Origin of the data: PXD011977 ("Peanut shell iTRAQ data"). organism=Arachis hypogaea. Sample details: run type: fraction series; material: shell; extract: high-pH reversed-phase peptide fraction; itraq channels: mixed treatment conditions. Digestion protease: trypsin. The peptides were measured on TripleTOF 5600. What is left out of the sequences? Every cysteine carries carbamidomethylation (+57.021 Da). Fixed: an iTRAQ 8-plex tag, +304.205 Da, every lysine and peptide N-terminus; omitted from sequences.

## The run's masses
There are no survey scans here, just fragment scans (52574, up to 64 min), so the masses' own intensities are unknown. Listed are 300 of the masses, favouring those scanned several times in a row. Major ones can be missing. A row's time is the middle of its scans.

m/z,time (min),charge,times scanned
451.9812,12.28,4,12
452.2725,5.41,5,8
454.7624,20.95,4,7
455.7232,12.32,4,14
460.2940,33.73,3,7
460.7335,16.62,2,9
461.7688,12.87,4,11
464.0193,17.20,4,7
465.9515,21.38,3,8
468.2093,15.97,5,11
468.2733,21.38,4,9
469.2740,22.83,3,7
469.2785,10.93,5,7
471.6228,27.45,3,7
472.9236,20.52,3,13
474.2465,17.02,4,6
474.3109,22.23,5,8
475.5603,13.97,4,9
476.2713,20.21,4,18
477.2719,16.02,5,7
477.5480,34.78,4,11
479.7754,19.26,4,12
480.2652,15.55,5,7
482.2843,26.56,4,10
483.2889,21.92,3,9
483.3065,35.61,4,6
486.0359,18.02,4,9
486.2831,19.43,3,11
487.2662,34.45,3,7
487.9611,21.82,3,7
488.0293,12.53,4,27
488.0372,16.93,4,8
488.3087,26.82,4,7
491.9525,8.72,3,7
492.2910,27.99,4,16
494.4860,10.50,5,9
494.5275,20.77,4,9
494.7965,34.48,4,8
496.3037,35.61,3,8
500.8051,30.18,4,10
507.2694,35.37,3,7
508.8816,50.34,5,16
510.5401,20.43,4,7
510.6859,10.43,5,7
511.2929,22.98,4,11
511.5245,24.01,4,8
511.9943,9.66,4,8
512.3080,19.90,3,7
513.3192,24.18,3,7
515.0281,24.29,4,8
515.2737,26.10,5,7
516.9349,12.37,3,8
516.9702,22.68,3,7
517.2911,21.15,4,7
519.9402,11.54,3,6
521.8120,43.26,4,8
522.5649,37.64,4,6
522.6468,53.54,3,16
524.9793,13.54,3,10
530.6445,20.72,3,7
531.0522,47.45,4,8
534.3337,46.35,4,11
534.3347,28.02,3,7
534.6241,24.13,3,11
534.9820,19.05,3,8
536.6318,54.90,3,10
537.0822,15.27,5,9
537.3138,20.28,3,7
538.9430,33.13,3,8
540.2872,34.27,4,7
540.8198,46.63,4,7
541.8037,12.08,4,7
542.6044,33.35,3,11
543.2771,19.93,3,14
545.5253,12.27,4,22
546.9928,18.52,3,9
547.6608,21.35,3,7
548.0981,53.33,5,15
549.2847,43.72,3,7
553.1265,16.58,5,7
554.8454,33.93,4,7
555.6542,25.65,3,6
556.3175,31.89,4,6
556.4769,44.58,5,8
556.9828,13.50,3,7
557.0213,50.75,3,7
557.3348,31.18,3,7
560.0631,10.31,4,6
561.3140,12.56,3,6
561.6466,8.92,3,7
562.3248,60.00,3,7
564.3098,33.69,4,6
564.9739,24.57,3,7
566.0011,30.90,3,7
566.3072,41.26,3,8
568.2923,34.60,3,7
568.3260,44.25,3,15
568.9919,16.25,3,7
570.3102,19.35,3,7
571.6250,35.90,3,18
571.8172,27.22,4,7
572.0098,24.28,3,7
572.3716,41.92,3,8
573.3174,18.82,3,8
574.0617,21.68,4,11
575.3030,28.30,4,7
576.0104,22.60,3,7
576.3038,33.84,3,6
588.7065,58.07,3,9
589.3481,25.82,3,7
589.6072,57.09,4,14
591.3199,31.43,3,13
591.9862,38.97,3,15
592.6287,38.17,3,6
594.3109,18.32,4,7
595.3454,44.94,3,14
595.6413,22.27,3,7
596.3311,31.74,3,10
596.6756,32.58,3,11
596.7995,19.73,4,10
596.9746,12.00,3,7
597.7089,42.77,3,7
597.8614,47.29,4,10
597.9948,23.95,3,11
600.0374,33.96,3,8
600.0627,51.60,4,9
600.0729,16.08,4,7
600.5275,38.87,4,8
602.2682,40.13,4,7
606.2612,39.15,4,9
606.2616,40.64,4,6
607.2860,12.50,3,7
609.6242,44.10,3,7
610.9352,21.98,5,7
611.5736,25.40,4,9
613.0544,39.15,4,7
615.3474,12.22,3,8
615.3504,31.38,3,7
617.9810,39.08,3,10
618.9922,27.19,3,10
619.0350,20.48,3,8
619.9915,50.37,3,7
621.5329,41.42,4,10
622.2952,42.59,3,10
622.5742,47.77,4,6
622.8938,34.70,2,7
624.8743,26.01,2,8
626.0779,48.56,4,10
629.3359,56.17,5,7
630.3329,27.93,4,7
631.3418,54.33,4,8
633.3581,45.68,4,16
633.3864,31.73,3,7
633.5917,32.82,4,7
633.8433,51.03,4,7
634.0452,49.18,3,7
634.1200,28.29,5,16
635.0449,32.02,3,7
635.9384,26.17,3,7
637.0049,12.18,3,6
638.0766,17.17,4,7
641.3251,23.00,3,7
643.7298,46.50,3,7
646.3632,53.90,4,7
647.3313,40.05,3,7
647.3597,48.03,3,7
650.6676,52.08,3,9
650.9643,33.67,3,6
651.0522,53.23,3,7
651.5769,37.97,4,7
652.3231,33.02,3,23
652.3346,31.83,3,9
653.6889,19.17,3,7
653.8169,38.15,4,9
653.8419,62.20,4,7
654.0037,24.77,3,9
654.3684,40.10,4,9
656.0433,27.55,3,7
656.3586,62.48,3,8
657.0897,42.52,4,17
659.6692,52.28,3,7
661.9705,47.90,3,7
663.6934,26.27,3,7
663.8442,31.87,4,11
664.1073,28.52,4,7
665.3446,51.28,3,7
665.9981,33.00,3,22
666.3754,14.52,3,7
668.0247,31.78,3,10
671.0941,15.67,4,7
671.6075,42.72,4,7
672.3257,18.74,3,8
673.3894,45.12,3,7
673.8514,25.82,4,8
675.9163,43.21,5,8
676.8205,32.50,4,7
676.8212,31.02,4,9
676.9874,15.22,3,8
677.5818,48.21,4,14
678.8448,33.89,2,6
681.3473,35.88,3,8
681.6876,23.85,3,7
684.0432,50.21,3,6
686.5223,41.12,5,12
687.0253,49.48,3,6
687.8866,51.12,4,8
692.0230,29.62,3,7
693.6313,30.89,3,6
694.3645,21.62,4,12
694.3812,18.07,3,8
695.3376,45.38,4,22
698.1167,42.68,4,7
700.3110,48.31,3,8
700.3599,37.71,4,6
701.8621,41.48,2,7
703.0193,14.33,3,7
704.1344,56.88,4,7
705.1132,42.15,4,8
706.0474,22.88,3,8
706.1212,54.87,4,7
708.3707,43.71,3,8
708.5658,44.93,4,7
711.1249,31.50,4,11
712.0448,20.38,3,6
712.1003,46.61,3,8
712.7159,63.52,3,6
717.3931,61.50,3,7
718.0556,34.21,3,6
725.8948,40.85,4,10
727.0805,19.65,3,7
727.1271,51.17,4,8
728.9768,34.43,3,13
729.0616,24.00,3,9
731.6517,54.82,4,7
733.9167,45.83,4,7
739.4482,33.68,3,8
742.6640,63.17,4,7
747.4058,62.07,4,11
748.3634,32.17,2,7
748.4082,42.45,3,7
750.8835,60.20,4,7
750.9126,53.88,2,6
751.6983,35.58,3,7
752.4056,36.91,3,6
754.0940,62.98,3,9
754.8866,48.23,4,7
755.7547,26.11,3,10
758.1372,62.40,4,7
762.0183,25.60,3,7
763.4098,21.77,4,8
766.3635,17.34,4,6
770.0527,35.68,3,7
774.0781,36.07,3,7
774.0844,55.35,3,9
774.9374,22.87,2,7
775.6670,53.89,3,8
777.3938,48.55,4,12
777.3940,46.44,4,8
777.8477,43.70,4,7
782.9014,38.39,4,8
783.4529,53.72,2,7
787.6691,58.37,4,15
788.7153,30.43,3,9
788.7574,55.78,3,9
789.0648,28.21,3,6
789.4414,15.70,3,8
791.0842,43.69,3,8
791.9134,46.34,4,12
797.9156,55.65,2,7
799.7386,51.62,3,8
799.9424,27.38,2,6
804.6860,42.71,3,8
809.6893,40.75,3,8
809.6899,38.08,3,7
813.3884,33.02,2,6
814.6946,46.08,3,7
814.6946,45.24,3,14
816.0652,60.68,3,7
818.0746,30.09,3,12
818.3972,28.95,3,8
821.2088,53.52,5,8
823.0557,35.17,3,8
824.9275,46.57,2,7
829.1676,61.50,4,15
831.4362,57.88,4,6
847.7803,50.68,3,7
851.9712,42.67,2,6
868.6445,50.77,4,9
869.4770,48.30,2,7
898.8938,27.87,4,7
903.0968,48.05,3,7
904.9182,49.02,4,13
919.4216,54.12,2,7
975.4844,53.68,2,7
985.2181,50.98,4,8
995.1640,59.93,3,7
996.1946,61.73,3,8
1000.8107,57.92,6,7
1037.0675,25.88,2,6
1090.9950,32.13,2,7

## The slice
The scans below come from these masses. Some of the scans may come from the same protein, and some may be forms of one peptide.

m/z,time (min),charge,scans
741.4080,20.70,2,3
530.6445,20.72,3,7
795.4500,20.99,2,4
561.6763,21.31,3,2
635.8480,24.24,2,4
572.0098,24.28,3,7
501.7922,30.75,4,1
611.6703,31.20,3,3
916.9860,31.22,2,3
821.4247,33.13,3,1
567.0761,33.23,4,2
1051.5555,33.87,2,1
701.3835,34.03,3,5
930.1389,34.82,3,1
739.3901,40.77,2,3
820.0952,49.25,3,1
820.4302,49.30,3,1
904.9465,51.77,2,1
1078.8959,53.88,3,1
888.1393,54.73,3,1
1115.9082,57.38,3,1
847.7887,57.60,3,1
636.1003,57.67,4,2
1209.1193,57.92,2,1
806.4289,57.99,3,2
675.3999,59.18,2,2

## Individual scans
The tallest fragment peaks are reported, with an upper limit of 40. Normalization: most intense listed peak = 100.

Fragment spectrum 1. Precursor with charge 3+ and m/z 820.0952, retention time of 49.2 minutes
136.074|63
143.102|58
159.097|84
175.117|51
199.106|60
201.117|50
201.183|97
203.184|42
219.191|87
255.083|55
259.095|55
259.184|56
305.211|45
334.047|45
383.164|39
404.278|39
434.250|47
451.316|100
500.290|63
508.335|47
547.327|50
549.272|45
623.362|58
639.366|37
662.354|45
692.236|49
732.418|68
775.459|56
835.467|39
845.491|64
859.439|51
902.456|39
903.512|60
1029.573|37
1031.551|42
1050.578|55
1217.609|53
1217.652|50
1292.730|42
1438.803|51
Sequences that fit: {"ELGQLEQDIVFGDAGMK": "90%"}
Protein: SNARE-interacting protein KEULE (Ahy_Scaffold1g106588, A0A444WQL2)
Ion assignments: 305.211: cleaved tag, 434.250: b1+, 451.316: y1+, 732.418: b4+, 845.491: b5+, 1217.652: b8+

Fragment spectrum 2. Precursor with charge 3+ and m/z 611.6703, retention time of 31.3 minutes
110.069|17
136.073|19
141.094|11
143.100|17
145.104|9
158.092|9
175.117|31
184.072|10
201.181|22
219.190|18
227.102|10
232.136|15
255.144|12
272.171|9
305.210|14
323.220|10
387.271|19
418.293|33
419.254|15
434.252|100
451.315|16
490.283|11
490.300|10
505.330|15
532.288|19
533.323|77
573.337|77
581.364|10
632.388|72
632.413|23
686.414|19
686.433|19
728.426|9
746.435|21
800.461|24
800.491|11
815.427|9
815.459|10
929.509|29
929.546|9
Sequences that fit: {"EVVNSAENLGEVLR": "99%"}
Protein: Transmembrane 9 superfamily member (Ahy_B09g095194, A0A444XD67)
Ion assignments: 158.092: y1-NH3+, 175.117: y1+, 305.210: cleaved tag, 387.271: y3+, 434.252: b1+, 505.330: a2+, 533.323: b2+, 573.337: y5+, 632.388: b3+, 686.414: y6+, 728.426: b4-H2O+, 746.435: b4+, 800.461: y7+, 815.459: b5-H2O+, 929.509: y8+

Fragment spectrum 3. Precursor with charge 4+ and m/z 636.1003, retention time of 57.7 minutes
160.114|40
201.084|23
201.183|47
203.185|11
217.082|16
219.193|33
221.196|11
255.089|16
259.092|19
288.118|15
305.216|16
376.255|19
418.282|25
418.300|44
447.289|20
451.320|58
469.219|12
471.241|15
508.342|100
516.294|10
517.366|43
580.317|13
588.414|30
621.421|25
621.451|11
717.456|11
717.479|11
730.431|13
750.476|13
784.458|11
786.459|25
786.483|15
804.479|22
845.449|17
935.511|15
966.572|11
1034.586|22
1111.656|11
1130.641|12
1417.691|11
Sequences that fit: {"LVAESMVSEAEEIVELGK": "99%"}
Protein: Pentatricopeptide repeat-containing protein (Ahy_A03g011735, A0A445DRL0)
Ion assignments: 217.082: int ES, 259.092: int EE, 288.118: int AES, 305.216: cleaved tag, 418.300: b1+, 451.320: y1+, 508.342: y2+, 517.366: b2+, 588.414: b3+, 621.421: y3+, 717.456: b4+, 750.476: y4+, 786.459: b5-H2O+, 804.479: b5+, 935.511: b6+, 1034.586: b7+

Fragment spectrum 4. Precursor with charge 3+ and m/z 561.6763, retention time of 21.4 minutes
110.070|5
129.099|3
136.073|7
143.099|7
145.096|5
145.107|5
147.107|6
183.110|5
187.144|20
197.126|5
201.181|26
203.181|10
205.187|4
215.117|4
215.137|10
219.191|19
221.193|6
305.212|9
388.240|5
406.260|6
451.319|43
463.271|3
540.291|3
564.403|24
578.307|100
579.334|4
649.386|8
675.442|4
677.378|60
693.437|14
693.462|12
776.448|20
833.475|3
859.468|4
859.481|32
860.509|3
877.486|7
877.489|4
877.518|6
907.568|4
Sequences that fit: {"TGDVVTIELK": "99%"}
Protein: 3-isopropylmalate dehydratase (DS421_19g637470, A0A6B9V4X4)
Ion assignments: 187.144: int TI-CO, 197.126: int TI-H2O, 215.137: int TI, 305.212: cleaved tag, 406.260: b1+, 451.319: y1+, 564.403: y2+, 578.307: b3+, 649.386: a4+, 675.442: y3-H2O+, 677.378: b4+, 693.437: y3+, 776.448: b5+, 859.481: b6-H2O+, 877.489: b6+, 907.568: y5+

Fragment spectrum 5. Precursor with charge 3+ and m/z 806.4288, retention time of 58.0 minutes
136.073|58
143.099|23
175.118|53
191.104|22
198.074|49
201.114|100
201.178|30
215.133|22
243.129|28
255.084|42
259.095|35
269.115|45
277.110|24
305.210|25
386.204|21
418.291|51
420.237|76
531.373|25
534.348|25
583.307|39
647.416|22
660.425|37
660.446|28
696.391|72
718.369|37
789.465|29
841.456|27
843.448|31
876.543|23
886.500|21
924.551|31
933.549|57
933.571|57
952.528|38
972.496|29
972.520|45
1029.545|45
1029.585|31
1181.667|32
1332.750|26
Sequences that fit: {"DYIFELGENVGQTIIFVR": "99%"}
Protein: RNA helicase (Ahy_A02g005555, A0A445E6Z9)
Ion assignments: 136.073: Imm-Y, 175.118: y1+, 305.210: cleaved tag, 386.204: int VGQT, 420.237: b1+, 534.348: y4+, 583.307: b2+, 647.416: y5+, 696.391: b3+, 843.448: b4+, 876.543: y7+, 933.549: y8+, 972.496: b5+, 1332.750: y12+

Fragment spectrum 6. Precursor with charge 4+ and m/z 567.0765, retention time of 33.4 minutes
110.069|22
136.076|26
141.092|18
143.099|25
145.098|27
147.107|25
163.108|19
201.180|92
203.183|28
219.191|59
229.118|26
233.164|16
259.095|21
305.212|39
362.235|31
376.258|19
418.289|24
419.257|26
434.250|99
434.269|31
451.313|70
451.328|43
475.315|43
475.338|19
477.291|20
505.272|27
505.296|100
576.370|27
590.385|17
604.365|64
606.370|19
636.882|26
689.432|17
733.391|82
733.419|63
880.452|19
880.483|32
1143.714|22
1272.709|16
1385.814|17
Sequences that fit: {"EAVEFIEEMKK": "99%"}
Protein: Pentatricopeptide repeat-containing protein (Ahy_A03g011735, A0A445DRL0)
Ion assignments: 305.212: cleaved tag, 434.250: b1+, 451.313: y1+, 477.291: a2+, 505.296: b2+, 576.370: a3+, 604.365: b3+, 636.882: y5++, 733.391: b4+, 880.483: b5+, 1143.714: y4+, 1385.814: y6+

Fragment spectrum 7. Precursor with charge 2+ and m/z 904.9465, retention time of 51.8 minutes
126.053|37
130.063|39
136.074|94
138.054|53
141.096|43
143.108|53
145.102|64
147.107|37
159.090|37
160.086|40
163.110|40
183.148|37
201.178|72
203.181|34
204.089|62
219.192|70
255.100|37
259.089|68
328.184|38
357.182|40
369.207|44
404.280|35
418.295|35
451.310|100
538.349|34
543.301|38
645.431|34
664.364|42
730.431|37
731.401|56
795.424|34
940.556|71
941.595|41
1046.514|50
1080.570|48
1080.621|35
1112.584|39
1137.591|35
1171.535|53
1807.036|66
Sequences that fit: unknown

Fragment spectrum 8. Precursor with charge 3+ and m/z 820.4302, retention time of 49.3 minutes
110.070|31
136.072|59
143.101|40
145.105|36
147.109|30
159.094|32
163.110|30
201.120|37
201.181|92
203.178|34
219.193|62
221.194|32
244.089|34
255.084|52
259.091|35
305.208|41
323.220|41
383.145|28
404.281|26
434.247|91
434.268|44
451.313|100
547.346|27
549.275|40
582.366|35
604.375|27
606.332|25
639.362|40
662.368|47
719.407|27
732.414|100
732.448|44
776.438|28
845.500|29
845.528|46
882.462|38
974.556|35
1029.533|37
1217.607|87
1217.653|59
Sequences that fit: {"ELGQLEQDIVFGDAGMK selected as M+1": "90%", "ELGQLEQ[Deamidated]DIVFGDAGMK": "10%"}
Protein: SNARE-interacting protein KEULE (Ahy_Scaffold1g106588, A0A444WQL2)
Ion assignments, assuming the first: 434.247: b1+, 451.313: y1+, 547.346: b2+, 582.366: y2+, 732.414: b4+, 845.500: b5+, 882.462: y6+, 974.556: b6+, 1029.533: y7+, 1217.653: b8+

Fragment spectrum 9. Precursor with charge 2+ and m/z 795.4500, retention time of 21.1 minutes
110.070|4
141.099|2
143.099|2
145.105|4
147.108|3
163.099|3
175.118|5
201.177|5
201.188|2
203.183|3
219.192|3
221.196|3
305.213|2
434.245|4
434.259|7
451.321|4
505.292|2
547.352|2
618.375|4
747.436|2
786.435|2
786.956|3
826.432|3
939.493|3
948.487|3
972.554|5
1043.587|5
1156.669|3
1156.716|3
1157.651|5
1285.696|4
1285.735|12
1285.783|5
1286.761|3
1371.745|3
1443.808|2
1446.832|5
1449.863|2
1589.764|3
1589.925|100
Sequences that fit: {"ELAIQNTEVLR": "90%"}
Protein: RNA helicase (Ahy_A02g005555, A0A445E6Z9)
Ion assignments: 175.118: y1+, 305.213: cleaved tag, 434.259: b1+, 618.375: b3+, 786.956: precursor-NH3++, 972.554: y8+, 1043.587: y9+, 1156.669: y10+, 1285.696: b9-NH3+, 1589.925: precursor+

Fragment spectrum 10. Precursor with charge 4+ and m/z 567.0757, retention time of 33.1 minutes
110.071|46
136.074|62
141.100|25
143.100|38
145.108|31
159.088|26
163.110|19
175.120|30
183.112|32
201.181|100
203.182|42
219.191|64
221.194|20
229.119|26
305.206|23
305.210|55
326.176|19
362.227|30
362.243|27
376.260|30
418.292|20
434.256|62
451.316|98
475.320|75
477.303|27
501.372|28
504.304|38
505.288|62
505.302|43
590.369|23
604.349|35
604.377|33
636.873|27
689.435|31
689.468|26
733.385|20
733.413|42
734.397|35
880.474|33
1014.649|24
Same precursor as scan 6 and at about the same time. Shared peaks include that scan's b1+, b2+, b5+, y1+ and y5++.
Sequences that fit: {"EAVEFIEEMKK": "99%"}
Protein: Pentatricopeptide repeat-containing protein (Ahy_A03g011735, A0A445DRL0)
Ion assignments: 305.210: cleaved tag, 434.256: b1+, 451.316: y1+, 477.303: a2+, 505.288: b2+, 604.349: b3+, 636.873: y5++, 733.413: b4+, 880.474: b5+, 1014.649: y3+

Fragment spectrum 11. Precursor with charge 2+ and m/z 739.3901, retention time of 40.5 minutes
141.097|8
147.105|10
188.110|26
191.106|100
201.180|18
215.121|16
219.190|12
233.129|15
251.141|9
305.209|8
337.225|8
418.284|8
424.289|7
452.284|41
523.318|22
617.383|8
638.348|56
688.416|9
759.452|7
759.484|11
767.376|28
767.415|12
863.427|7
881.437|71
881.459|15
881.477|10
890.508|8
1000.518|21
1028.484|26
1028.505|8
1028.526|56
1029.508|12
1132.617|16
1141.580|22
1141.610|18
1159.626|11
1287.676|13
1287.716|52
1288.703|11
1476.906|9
Sequences that fit: no peptide assigned

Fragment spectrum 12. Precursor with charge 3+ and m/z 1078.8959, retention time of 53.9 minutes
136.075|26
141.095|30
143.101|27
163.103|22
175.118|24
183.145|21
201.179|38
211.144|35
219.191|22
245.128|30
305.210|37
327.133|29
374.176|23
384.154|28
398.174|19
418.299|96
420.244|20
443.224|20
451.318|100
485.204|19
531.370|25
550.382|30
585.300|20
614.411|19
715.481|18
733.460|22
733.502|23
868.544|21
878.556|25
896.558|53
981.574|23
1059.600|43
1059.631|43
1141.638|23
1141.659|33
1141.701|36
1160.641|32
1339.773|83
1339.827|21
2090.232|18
Sequences that fit: {"ILTTYYTGPNDAPLAPTPFEAFVK": "90%"}
Protein: Uncharacterized protein (Ahy_A07g034437, A0A445CBU8)
Ion assignments: 136.075: Imm-Y, 305.210: cleaved tag, 418.299: b1+, 451.318: y1+, 485.204: int YYTG, 531.370: b2+, 550.382: y2+, 614.411: b3-H2O+, 1059.600: b6+, 1141.659: y7+, 1160.641: b7+, 1339.773: y9+

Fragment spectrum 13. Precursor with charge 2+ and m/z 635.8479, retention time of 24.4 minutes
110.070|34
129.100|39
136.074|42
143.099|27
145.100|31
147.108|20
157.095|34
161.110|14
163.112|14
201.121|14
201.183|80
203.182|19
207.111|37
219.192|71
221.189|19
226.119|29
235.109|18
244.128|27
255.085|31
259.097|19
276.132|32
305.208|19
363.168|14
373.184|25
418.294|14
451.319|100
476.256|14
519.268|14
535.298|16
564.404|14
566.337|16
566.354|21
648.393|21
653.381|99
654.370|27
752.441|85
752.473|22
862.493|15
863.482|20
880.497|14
Sequences that fit: no peptide assigned

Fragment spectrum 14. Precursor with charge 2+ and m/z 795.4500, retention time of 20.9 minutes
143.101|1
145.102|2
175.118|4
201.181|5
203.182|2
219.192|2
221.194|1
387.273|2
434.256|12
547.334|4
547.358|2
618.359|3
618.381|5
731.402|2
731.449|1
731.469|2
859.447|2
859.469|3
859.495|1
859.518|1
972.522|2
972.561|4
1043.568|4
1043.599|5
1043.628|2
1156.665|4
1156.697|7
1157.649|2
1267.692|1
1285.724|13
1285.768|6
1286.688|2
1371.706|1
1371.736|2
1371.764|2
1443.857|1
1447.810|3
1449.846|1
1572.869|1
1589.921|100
The same precursor as scan 9 and at about the same time. Shared peaks include scan 9's b1+, b3+, y1+, y8+, y9+ and y10+.
Sequences that fit: {"ELAIQNTEVLR": "99%"}
Protein: RNA helicase (Ahy_A02g005555, A0A445E6Z9)
Ion assignments: 175.118: y1+, 387.273: y3+, 434.256: b1+, 547.334: b2+, 618.381: b3+, 731.402: y6+, 731.469: b4+, 859.469: y7+, 859.518: b5+, 972.561: y8+, 1043.599: y9+, 1156.665: y10+, 1589.921: precursor+

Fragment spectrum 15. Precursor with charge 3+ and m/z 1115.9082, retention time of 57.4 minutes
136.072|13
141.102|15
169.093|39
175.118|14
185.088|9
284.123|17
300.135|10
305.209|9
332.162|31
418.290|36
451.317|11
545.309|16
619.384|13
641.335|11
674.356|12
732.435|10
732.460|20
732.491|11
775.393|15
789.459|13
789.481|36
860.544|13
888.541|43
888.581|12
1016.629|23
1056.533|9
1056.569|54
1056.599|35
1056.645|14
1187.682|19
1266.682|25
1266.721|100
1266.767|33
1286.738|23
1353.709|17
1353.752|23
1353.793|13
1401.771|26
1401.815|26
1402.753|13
Sequences that fit: {"LGSGIGVQGNVDPAYLFSPLPALTEEIQR": "99%"}
Protein: Uroporphyrinogen decarboxylase (Ahy_A07g037247, A0A445CI62)
Ion assignments: 175.118: y1+, 284.123: int DPA, 332.162: int PAY, 418.290: b1+, 545.309: y4+, 619.384: b4+, 674.356: y5+, 732.460: b5+, 775.393: y6+, 789.481: b6+, 888.541: b7+, 1056.569: y9+, 1056.599: b9-NH3+, 1187.682: b10+, 1266.721: y11+, 1286.738: b11+, 1353.752: y12+, 1401.771: b12+

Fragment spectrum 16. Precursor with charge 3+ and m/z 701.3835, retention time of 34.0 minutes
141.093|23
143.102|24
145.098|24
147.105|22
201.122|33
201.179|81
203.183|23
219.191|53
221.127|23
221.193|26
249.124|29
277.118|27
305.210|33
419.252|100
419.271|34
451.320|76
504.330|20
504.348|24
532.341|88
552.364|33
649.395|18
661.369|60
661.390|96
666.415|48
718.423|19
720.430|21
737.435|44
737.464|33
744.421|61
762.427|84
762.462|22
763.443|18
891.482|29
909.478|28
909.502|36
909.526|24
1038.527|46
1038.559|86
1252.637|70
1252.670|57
Sequences that fit: {"NLETFEVDIANTK": "99%"}
Protein: indole-3-glycerol-phosphate synthase (Ahy_B02g061400, A0A445AKZ4)
Ion assignments: 221.127: int TF-CO, 249.124: int TF, 277.118: int FE, 305.210: cleaved tag, 419.252: b1+, 451.320: y1+, 504.348: a2+, 532.341: b2+, 552.364: y2+, 649.395: y3-NH3+, 661.390: b3+, 666.415: y3+, 720.430: y4-NH3+, 737.435: y4+, 744.421: b4-H2O+, 762.427: b4+, 891.482: b5-H2O+, 909.502: b5+, 1038.527: b6+, 1252.637: b8+

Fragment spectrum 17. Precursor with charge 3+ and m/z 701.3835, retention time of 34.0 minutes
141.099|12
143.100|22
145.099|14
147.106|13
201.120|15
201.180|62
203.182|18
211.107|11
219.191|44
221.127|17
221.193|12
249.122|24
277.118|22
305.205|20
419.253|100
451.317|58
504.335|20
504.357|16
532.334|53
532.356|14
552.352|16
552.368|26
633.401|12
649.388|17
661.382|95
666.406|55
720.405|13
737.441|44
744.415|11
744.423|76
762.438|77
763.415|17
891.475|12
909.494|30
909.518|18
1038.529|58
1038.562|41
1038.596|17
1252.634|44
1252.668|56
The same precursor as scan 16 and at about the same time. Shared peaks include scan 16's b4+, b5+, b6+, b8+, y1+, y2+, y3+ and y4+.
Sequences that fit: {"NLETFEVDIANTK": "99%"}
Protein: indole-3-glycerol-phosphate synthase (Ahy_B02g061400, A0A445AKZ4)
Ion assignments: 221.127: int TF-CO, 249.122: int TF, 277.118: int FE, 419.253: b1+, 451.317: y1+, 504.335: a2+, 532.334: b2+, 552.368: y2+, 649.388: y3-NH3+, 661.382: b3+, 666.406: y3+, 720.405: y4-NH3+, 737.441: y4+, 744.423: b4-H2O+, 762.438: b4+, 891.475: b5-H2O+, 909.494: b5+, 1038.529: b6+, 1252.634: b8+

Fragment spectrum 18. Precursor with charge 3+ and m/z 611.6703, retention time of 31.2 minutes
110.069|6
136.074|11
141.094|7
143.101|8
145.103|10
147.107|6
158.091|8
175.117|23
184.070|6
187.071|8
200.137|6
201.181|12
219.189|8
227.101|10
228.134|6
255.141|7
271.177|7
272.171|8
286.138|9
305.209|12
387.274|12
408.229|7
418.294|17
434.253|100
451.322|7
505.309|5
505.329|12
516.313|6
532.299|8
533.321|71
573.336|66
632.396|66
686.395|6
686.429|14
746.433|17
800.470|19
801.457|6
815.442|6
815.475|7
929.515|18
Same precursor as scan 2 and at about the same time. Recurring here: that scan's b3+, b4+, y1+, y3+, y5+, y6+, y7+ and y8+.
Sequences that fit: {"EVVNSAENLGEVLR": "99%"}
Protein: Transmembrane 9 superfamily member (Ahy_B09g095194, A0A444XD67)
Ion assignments: 158.091: y1-NH3+, 175.117: y1+, 187.071: int GE, 228.134: int NL, 271.177: y2-NH3+, 286.138: int GEV, 387.274: y3+, 434.253: b1+, 505.329: a2+, 516.313: y4+, 533.321: b2+, 573.336: y5+, 632.396: b3+, 686.429: y6+, 746.433: b4+, 800.470: y7+, 815.442: b5-H2O+, 929.515: y8+

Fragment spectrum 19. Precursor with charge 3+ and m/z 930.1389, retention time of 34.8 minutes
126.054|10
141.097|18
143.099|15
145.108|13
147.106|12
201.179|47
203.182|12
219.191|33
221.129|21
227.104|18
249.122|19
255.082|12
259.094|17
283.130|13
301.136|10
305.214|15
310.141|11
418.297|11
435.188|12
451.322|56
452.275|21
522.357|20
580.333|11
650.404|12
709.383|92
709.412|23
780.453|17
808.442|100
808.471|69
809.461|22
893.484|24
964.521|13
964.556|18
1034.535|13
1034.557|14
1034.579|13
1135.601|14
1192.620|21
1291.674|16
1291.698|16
Sequences that fit: {"FQEVPETGVTFADVAGADQAK": "99%"}
Protein: Uncharacterized protein (Ahy_B06g079784, A0A444YG83)
Ion assignments: 249.122: int TF, 435.188: int TFAD, 451.322: y1+, 452.275: b1+, 522.357: y2+, 580.333: b2+, 650.404: y3+, 709.383: b3+, 780.453: a4+, 808.442: b4+, 893.484: y6+, 964.521: y7+, 1034.557: b6+, 1135.601: b7+, 1192.620: b8+, 1291.674: b9+

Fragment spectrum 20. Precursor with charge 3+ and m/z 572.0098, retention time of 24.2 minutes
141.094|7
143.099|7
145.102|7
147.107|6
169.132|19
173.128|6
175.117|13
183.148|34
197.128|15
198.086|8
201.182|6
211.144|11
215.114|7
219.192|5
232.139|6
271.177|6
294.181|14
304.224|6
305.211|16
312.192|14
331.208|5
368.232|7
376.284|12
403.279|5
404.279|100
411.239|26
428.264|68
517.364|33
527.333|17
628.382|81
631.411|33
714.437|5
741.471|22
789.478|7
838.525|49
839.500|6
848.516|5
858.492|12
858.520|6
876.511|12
Sequences that fit: {"VLNTGSPITVPVGR": "99%"}
Protein: ATP synthase subunit beta (Ahy_B09g099922, A0A444XW75)
Ion assignments: 169.132: int VP-CO, 175.117: y1+, 197.128: int VP, 211.144: int PI, 215.114: y2-NH3+, 232.139: y2+, 294.181: int PIT-H2O, 305.211: cleaved tag, 312.192: int PIT, 331.208: y3+, 376.284: a1+, 404.279: b1+, 411.239: y4-NH3+, 428.264: y4+, 517.364: b2+, 527.333: y5+, 628.382: y6+, 631.411: b3+, 714.437: b4-H2O+, 741.471: y7+, 789.478: b5+, 838.525: y8+, 848.516: a6+, 858.492: b6-H2O+, 876.511: b6+

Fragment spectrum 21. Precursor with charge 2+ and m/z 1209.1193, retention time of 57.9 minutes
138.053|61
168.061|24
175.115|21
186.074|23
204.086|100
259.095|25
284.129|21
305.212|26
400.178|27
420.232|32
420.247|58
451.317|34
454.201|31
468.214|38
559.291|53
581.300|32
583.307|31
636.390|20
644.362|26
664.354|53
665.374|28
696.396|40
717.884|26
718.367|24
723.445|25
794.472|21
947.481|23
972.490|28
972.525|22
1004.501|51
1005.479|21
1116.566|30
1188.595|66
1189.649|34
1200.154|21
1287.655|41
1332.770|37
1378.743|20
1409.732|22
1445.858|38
The same neutral mass as scan 5, at another charge and at about the same time. Recurring here: that scan's b1+, b2+, b3+ and b5+.
Sequences that fit: {"DYIFELGENVGQTIIFVR": "60%"}
Protein: RNA helicase (Ahy_A02g005555, A0A445E6Z9), if the peptide is right
Ion assignments: 305.212: cleaved tag, 420.247: b1+, 583.307: b2+, 696.396: b3+, 972.490: b5+, 1200.154: precursor-H2O++

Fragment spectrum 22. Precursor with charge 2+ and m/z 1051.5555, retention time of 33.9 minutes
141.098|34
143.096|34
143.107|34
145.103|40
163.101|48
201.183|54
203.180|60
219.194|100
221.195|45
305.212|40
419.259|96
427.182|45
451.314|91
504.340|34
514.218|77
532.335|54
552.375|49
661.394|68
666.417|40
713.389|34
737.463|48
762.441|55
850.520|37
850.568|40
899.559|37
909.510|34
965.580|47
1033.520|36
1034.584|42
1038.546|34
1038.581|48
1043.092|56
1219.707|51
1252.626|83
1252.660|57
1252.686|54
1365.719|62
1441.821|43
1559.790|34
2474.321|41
The same neutral mass as scan 16, at another charge and at about the same time. Recurring here: scan 16's b3+, b4+, b5+, b6+, b8+, y1+, y2+ and y3+.
Sequences that fit: {"NLETFEVDIANTK": "99%"}
Protein: indole-3-glycerol-phosphate synthase (Ahy_B02g061400, A0A445AKZ4)
Ion assignments: 419.259: b1+, 451.314: y1+, 504.340: a2+, 532.335: b2+, 552.375: y2+, 661.394: b3+, 666.417: y3+, 737.463: y4+, 762.441: b4+, 850.520: y5+, 909.510: b5+, 965.580: y6+, 1038.546: b6+, 1043.092: precursor-NH3++, 1252.626: b8+, 1365.719: b9+, 1441.821: y10+

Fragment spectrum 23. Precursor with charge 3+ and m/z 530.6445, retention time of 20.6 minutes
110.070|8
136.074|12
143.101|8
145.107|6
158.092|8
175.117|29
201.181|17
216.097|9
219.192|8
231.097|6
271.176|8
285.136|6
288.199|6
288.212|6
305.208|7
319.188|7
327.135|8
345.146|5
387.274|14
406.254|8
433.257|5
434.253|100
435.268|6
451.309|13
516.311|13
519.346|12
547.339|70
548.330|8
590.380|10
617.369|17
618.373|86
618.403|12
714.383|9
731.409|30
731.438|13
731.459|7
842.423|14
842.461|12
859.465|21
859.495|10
Same neutral mass as scan 9, at another charge. The peaks in common include scan 9's b1+, b3+ and y1+.
Sequences that fit: {"ELAIQNTEVLR": "99%"}
Protein: RNA helicase (Ahy_A02g005555, A0A445E6Z9)
Ion assignments: 158.092: y1-NH3+, 175.117: y1+, 216.097: int NT, 231.097: int TE, 271.176: y2-NH3+, 288.199: y2+, 387.274: y3+, 406.254: a1+, 434.253: b1+, 516.311: y4+, 519.346: a2+, 547.339: b2+, 590.380: a3+, 617.369: y5+, 618.373: b3+, 714.383: y6-NH3+, 731.409: y6+, 731.459: b4+, 842.423: y7-NH3+, 859.465: y7+

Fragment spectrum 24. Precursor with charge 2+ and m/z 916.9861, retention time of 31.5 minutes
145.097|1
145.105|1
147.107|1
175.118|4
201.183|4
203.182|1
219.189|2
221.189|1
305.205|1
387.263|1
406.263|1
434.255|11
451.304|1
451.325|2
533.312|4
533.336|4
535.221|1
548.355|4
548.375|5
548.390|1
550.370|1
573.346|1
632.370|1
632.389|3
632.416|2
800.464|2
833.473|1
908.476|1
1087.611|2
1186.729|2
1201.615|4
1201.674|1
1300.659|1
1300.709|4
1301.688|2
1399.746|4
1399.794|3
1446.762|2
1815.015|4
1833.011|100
Same neutral mass as scan 2, in a different charge state and at about the same time. Shared peaks include that scan's b1+, b3+, y1+, y5+ and y7+.
Sequences that fit: {"EVVNSAENLGEVLR": "99%"}
Protein: Transmembrane 9 superfamily member (Ahy_B09g095194, A0A444XD67)
Ion assignments: 175.118: y1+, 406.263: a1+, 434.255: b1+, 573.346: y5+, 632.389: b3+, 800.464: y7+, 833.473: b5+, 908.476: precursor-NH3++, 1201.615: y11+, 1300.659: b10-NH3+, 1300.709: y12+, 1399.746: y13+, 1446.762: b11+, 1833.011: precursor+

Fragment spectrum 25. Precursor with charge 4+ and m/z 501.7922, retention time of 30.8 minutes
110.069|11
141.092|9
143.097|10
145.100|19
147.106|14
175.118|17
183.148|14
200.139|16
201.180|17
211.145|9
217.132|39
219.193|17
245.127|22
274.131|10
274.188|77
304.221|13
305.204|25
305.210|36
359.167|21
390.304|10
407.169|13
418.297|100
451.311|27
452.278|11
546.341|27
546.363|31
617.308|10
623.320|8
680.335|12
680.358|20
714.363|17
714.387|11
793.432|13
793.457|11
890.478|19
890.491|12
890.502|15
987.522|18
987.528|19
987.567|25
Sequences that fit: {"IQPFNLPPLGPHDVR": "99%"}
Protein: Enoyl reductase (ER) domain-containing protein (Ahy_A05g022070, A0A445CZE9)
Ion assignments: 110.069: Imm-H, 175.118: y1+, 274.188: y2+, 390.304: a1+, 407.169: int GPHD, 418.297: b1+, 546.363: b2+, 617.308: int PLGPHD, 623.320: y5+, 680.358: y6+, 793.432: y7+, 890.478: y8+, 987.528: y9+

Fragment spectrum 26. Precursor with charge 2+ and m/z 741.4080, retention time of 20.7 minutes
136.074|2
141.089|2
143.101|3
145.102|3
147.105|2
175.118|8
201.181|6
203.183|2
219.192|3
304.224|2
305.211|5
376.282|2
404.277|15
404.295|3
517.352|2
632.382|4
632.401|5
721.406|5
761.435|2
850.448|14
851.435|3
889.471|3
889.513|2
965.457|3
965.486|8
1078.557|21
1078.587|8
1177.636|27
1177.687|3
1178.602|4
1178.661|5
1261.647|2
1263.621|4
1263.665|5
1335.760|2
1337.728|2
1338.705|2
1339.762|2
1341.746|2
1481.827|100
Sequences that fit: {"VLDEQYAAIR": "99%"}
Protein: Ubiquitin thioesterase (Ahy_A10g050997, A0A445BB38)
Ion assignments: 136.074: Imm-Y, 175.118: y1+, 305.211: cleaved tag, 376.282: a1+, 404.277: b1+, 632.401: b3+, 721.406: y6+, 761.435: b4+, 850.448: y7+, 965.457: y8+, 1078.557: y9+, 1481.827: precursor+

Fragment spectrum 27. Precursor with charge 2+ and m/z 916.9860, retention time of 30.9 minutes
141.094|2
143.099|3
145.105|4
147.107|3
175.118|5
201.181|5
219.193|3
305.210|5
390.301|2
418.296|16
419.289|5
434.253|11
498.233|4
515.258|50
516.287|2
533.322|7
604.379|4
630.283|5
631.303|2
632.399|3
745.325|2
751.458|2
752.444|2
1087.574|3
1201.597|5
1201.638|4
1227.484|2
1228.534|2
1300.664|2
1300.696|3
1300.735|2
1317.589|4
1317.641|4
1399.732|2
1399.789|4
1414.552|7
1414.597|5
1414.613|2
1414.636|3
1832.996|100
Same precursor as scan 24. The peaks in common include that scan's b1+, b3+, y1+, y11+, y12+ and y13+.
Sequences that fit: {"EVVNSAENLGEVLR": "90%"}
Protein: Transmembrane 9 superfamily member (Ahy_B09g095194, A0A444XD67)
Ion assignments: 175.118: y1+, 305.210: cleaved tag, 434.253: b1+, 533.322: b2+, 632.399: b3+, 1087.574: y10+, 1201.597: y11+, 1300.664: b10-NH3+, 1300.696: y12+, 1399.732: y13+, 1832.996: precursor+

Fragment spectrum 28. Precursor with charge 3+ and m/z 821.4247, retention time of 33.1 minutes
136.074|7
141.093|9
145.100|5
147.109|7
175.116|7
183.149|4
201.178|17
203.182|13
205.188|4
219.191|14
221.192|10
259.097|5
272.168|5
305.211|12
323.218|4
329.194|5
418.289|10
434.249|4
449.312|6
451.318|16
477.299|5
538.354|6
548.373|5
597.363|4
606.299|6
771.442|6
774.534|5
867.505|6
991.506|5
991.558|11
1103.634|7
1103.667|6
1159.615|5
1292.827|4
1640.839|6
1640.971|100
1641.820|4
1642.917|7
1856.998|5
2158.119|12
Sequences that fit: {"EGN[Deamidated]DLYREMIESGVIK": "25%"}
Protein: ATP synthase subunit beta (Ahy_B09g099922, A0A444XW75), if the peptide is right
Ion assignments: 136.074: Imm-Y, 305.211: cleaved tag, 434.249: b1+, 451.318: y1+, 606.299: b3+, 1856.998: y13+

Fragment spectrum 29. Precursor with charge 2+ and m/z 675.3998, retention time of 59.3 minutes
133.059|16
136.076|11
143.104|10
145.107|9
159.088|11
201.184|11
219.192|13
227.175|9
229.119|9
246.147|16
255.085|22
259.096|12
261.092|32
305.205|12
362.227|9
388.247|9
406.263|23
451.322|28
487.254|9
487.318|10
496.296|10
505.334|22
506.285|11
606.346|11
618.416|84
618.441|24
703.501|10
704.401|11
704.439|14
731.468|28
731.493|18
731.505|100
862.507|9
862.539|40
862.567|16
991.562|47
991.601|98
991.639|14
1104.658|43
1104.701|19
Sequences that fit: {"TVLIMELIN": "99%"}
Protein: ATP synthase subunit beta (Ahy_B09g099922, A0A444XW75)
Ion assignments: 133.059: y1+, 229.119: y2-NH3+, 246.147: y2+, 406.263: b1+, 487.318: b2-H2O+, 505.334: b2+, 618.416: b3+, 703.501: a4+, 731.493: b4+, 862.539: b5+, 991.562: b6+, 1104.658: b7+

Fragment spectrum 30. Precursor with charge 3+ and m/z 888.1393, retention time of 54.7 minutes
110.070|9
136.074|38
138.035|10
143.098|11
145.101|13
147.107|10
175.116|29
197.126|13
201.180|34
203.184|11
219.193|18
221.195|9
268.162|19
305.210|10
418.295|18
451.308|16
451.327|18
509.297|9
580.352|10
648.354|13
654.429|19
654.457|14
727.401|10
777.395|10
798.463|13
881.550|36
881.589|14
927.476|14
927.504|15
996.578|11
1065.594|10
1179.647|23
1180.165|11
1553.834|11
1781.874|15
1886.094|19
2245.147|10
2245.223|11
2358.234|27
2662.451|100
Sequences that fit: {"IDDEYRVNMILDNLPVAVLR": "90%"}
Protein: Transmembrane 9 superfamily member (Ahy_B09g095194, A0A444XD67)
Ion assignments: 136.074: Imm-Y, 175.116: y1+, 268.162: int PVA, 305.210: cleaved tag, 418.295: b1+, 648.354: b3+, 654.429: y6+, 777.395: b4+, 881.550: y8+, 996.578: y9+, 1781.874: b12+, 1886.094: y16+, 2245.147: y19+, 2358.234: b18-NH3+, 2662.451: precursor+

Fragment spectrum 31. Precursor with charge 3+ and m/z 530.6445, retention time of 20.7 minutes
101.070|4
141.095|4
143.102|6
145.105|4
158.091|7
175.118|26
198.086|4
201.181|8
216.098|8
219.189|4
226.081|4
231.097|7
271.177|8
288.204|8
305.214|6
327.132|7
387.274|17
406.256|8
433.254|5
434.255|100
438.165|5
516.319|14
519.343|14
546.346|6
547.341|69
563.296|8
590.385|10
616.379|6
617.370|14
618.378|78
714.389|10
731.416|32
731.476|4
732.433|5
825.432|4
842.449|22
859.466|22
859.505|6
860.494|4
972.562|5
The same precursor as scan 23 and at about the same time. Shared peaks include that scan's b3+, y1+, y2+, y3+, y4+, y5+, y6+ and y7+.
Sequences that fit: {"ELAIQNTEVLR": "99%"}
Protein: RNA helicase (Ahy_A02g005555, A0A445E6Z9)
Ion assignments: 158.091: y1-NH3+, 175.118: y1+, 198.086: int NT-H2O, 216.098: int NT, 231.097: int TE, 271.177: y2-NH3+, 288.204: y2+, 305.214: cleaved tag, 387.274: y3+, 406.256: a1+, 434.255: b1+, 516.319: y4+, 519.343: a2+, 547.341: b2+, 590.385: a3+, 617.370: y5+, 618.378: b3+, 714.389: y6-NH3+, 731.416: y6+, 842.449: y7-NH3+, 859.466: y7+, 859.505: b5+, 972.562: y8+

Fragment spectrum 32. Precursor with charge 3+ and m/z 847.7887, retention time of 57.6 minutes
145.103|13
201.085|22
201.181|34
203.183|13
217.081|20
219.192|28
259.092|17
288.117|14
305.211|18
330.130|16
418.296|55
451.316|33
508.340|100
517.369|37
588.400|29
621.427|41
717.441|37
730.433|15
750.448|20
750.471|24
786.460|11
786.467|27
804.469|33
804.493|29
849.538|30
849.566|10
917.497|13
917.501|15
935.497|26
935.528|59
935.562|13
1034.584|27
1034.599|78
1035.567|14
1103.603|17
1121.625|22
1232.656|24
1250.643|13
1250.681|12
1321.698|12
The same neutral mass as scan 3, in a different charge state and at about the same time. Shared peaks include that scan's b4+, b5+, b6+, b7+, y1+, y2+, y3+ and y4+.
Sequences that fit: {"LVAESMVSEAEEIVELGK": "99%"}
Protein: Pentatricopeptide repeat-containing protein (Ahy_A03g011735, A0A445DRL0)
Ion assignments: 201.085: int AE, 217.081: int ES, 259.092: int EE, 288.117: int AES, 305.211: cleaved tag, 330.130: int EAE, 418.296: b1+, 451.316: y1+, 508.340: y2+, 517.369: b2+, 588.400: b3+, 621.427: y3+, 717.441: b4+, 750.471: y4+, 786.467: b5-H2O+, 804.469: b5+, 849.538: y5+, 917.501: b6-H2O+, 935.528: b6+, 1034.584: b7+, 1103.603: b8-H2O+, 1121.625: b8+, 1232.656: b9-H2O+, 1250.643: b9+, 1321.698: b10+

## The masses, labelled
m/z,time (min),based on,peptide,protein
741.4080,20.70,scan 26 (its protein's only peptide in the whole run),VLDEQYAAIR,Ubiquitin thioesterase (A0A445BB38) (rests on one peptide)
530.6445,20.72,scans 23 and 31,ELAIQNTEVLR,RNA helicase (A0A445E6Z9)
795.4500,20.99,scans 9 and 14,ELAIQNTEVLR,RNA helicase (A0A445E6Z9)
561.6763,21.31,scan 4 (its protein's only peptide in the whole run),TGDVVTIELK,3-isopropylmalate dehydratase (A0A6B9V4X4) (rests on one peptide)
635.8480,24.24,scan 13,no label,-
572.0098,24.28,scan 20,VLNTGSPITVPVGR,ATP synthase subunit beta (A0A444XW75)
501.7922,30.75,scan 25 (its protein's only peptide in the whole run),IQPFNLPPLGPHDVR,Enoyl reductase (ER) domain-containing protein (A0A445CZE9) (rests on one peptide)
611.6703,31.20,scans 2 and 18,EVVNSAENLGEVLR,Transmembrane 9 superfamily member (A0A444XD67)
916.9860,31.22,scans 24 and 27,EVVNSAENLGEVLR,Transmembrane 9 superfamily member (A0A444XD67)
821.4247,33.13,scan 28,EGN[Deamidated]DLYREMIESGVIK (only a guess),"ATP synthase subunit beta (A0A444XW75), if the peptide is right"
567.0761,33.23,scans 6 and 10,EAVEFIEEMKK,Pentatricopeptide repeat-containing protein (A0A445DRL0)
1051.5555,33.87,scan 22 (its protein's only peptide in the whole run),NLETFEVDIANTK,indole-3-glycerol-phosphate synthase (A0A445AKZ4) (rests on one peptide)
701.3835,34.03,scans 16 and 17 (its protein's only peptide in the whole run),NLETFEVDIANTK,indole-3-glycerol-phosphate synthase (A0A445AKZ4) (rests on one peptide)
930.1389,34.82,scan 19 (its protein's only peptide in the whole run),FQEVPETGVTFADVAGADQAK,Uncharacterized protein (A0A444YG83) (rests on one peptide)
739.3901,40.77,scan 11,no label,-
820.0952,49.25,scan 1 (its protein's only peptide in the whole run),ELGQLEQDIVFGDAGMK,SNARE-interacting protein KEULE (A0A444WQL2) (rests on one peptide)
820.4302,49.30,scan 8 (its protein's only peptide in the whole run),ELGQLEQDIVFGDAGMK selected as M+1,SNARE-interacting protein KEULE (A0A444WQL2) (rests on one peptide)
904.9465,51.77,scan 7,no label,-
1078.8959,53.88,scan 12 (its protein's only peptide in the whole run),ILTTYYTGPNDAPLAPTPFEAFVK,Uncharacterized protein (A0A445CBU8) (rests on one peptide)
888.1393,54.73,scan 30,IDDEYRVNMILDNLPVAVLR,Transmembrane 9 superfamily member (A0A444XD67)
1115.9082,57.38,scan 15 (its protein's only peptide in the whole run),LGSGIGVQGNVDPAYLFSPLPALTEEIQR,Uroporphyrinogen decarboxylase (A0A445CI62) (rests on one peptide)
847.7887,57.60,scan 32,LVAESMVSEAEEIVELGK,Pentatricopeptide repeat-containing protein (A0A445DRL0)
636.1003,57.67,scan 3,LVAESMVSEAEEIVELGK,Pentatricopeptide repeat-containing protein (A0A445DRL0)
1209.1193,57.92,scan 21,DYIFELGENVGQTIIFVR (uncertain),"RNA helicase (A0A445E6Z9), if the peptide is right"
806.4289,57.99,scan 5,DYIFELGENVGQTIIFVR,RNA helicase (A0A445E6Z9)
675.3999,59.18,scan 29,TVLIMELIN,ATP synthase subunit beta (A0A444XW75)

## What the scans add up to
- Scans 2, 18, 24, 27 and 30: 2 peptides of Transmembrane 9 superfamily member (Ahy_B09g095194, A0A444XD67). These scans cover residues 155-168 and 207-226 of its 724 residues.
- Scans 3, 6, 10 and 32: 2 peptides of Pentatricopeptide repeat-containing protein (Ahy_A03g011735, A0A445DRL0). These scans cover residues 255-265 and 352-369 of its 390 residues.
- Scans 5, 9, 14, 23 and 31: 2 peptides of RNA helicase (Ahy_A02g005555, A0A445E6Z9). These scans cover residues 211-221 and 371-388 of its 538 residues. Scan 21 may belong here too.
- Scans 20 and 29: 2 peptides of ATP synthase subunit beta (Ahy_B09g099922, A0A444XW75). These scans cover residues 154-167 and 252-260 of its 570 residues. Scan 28 may belong here too.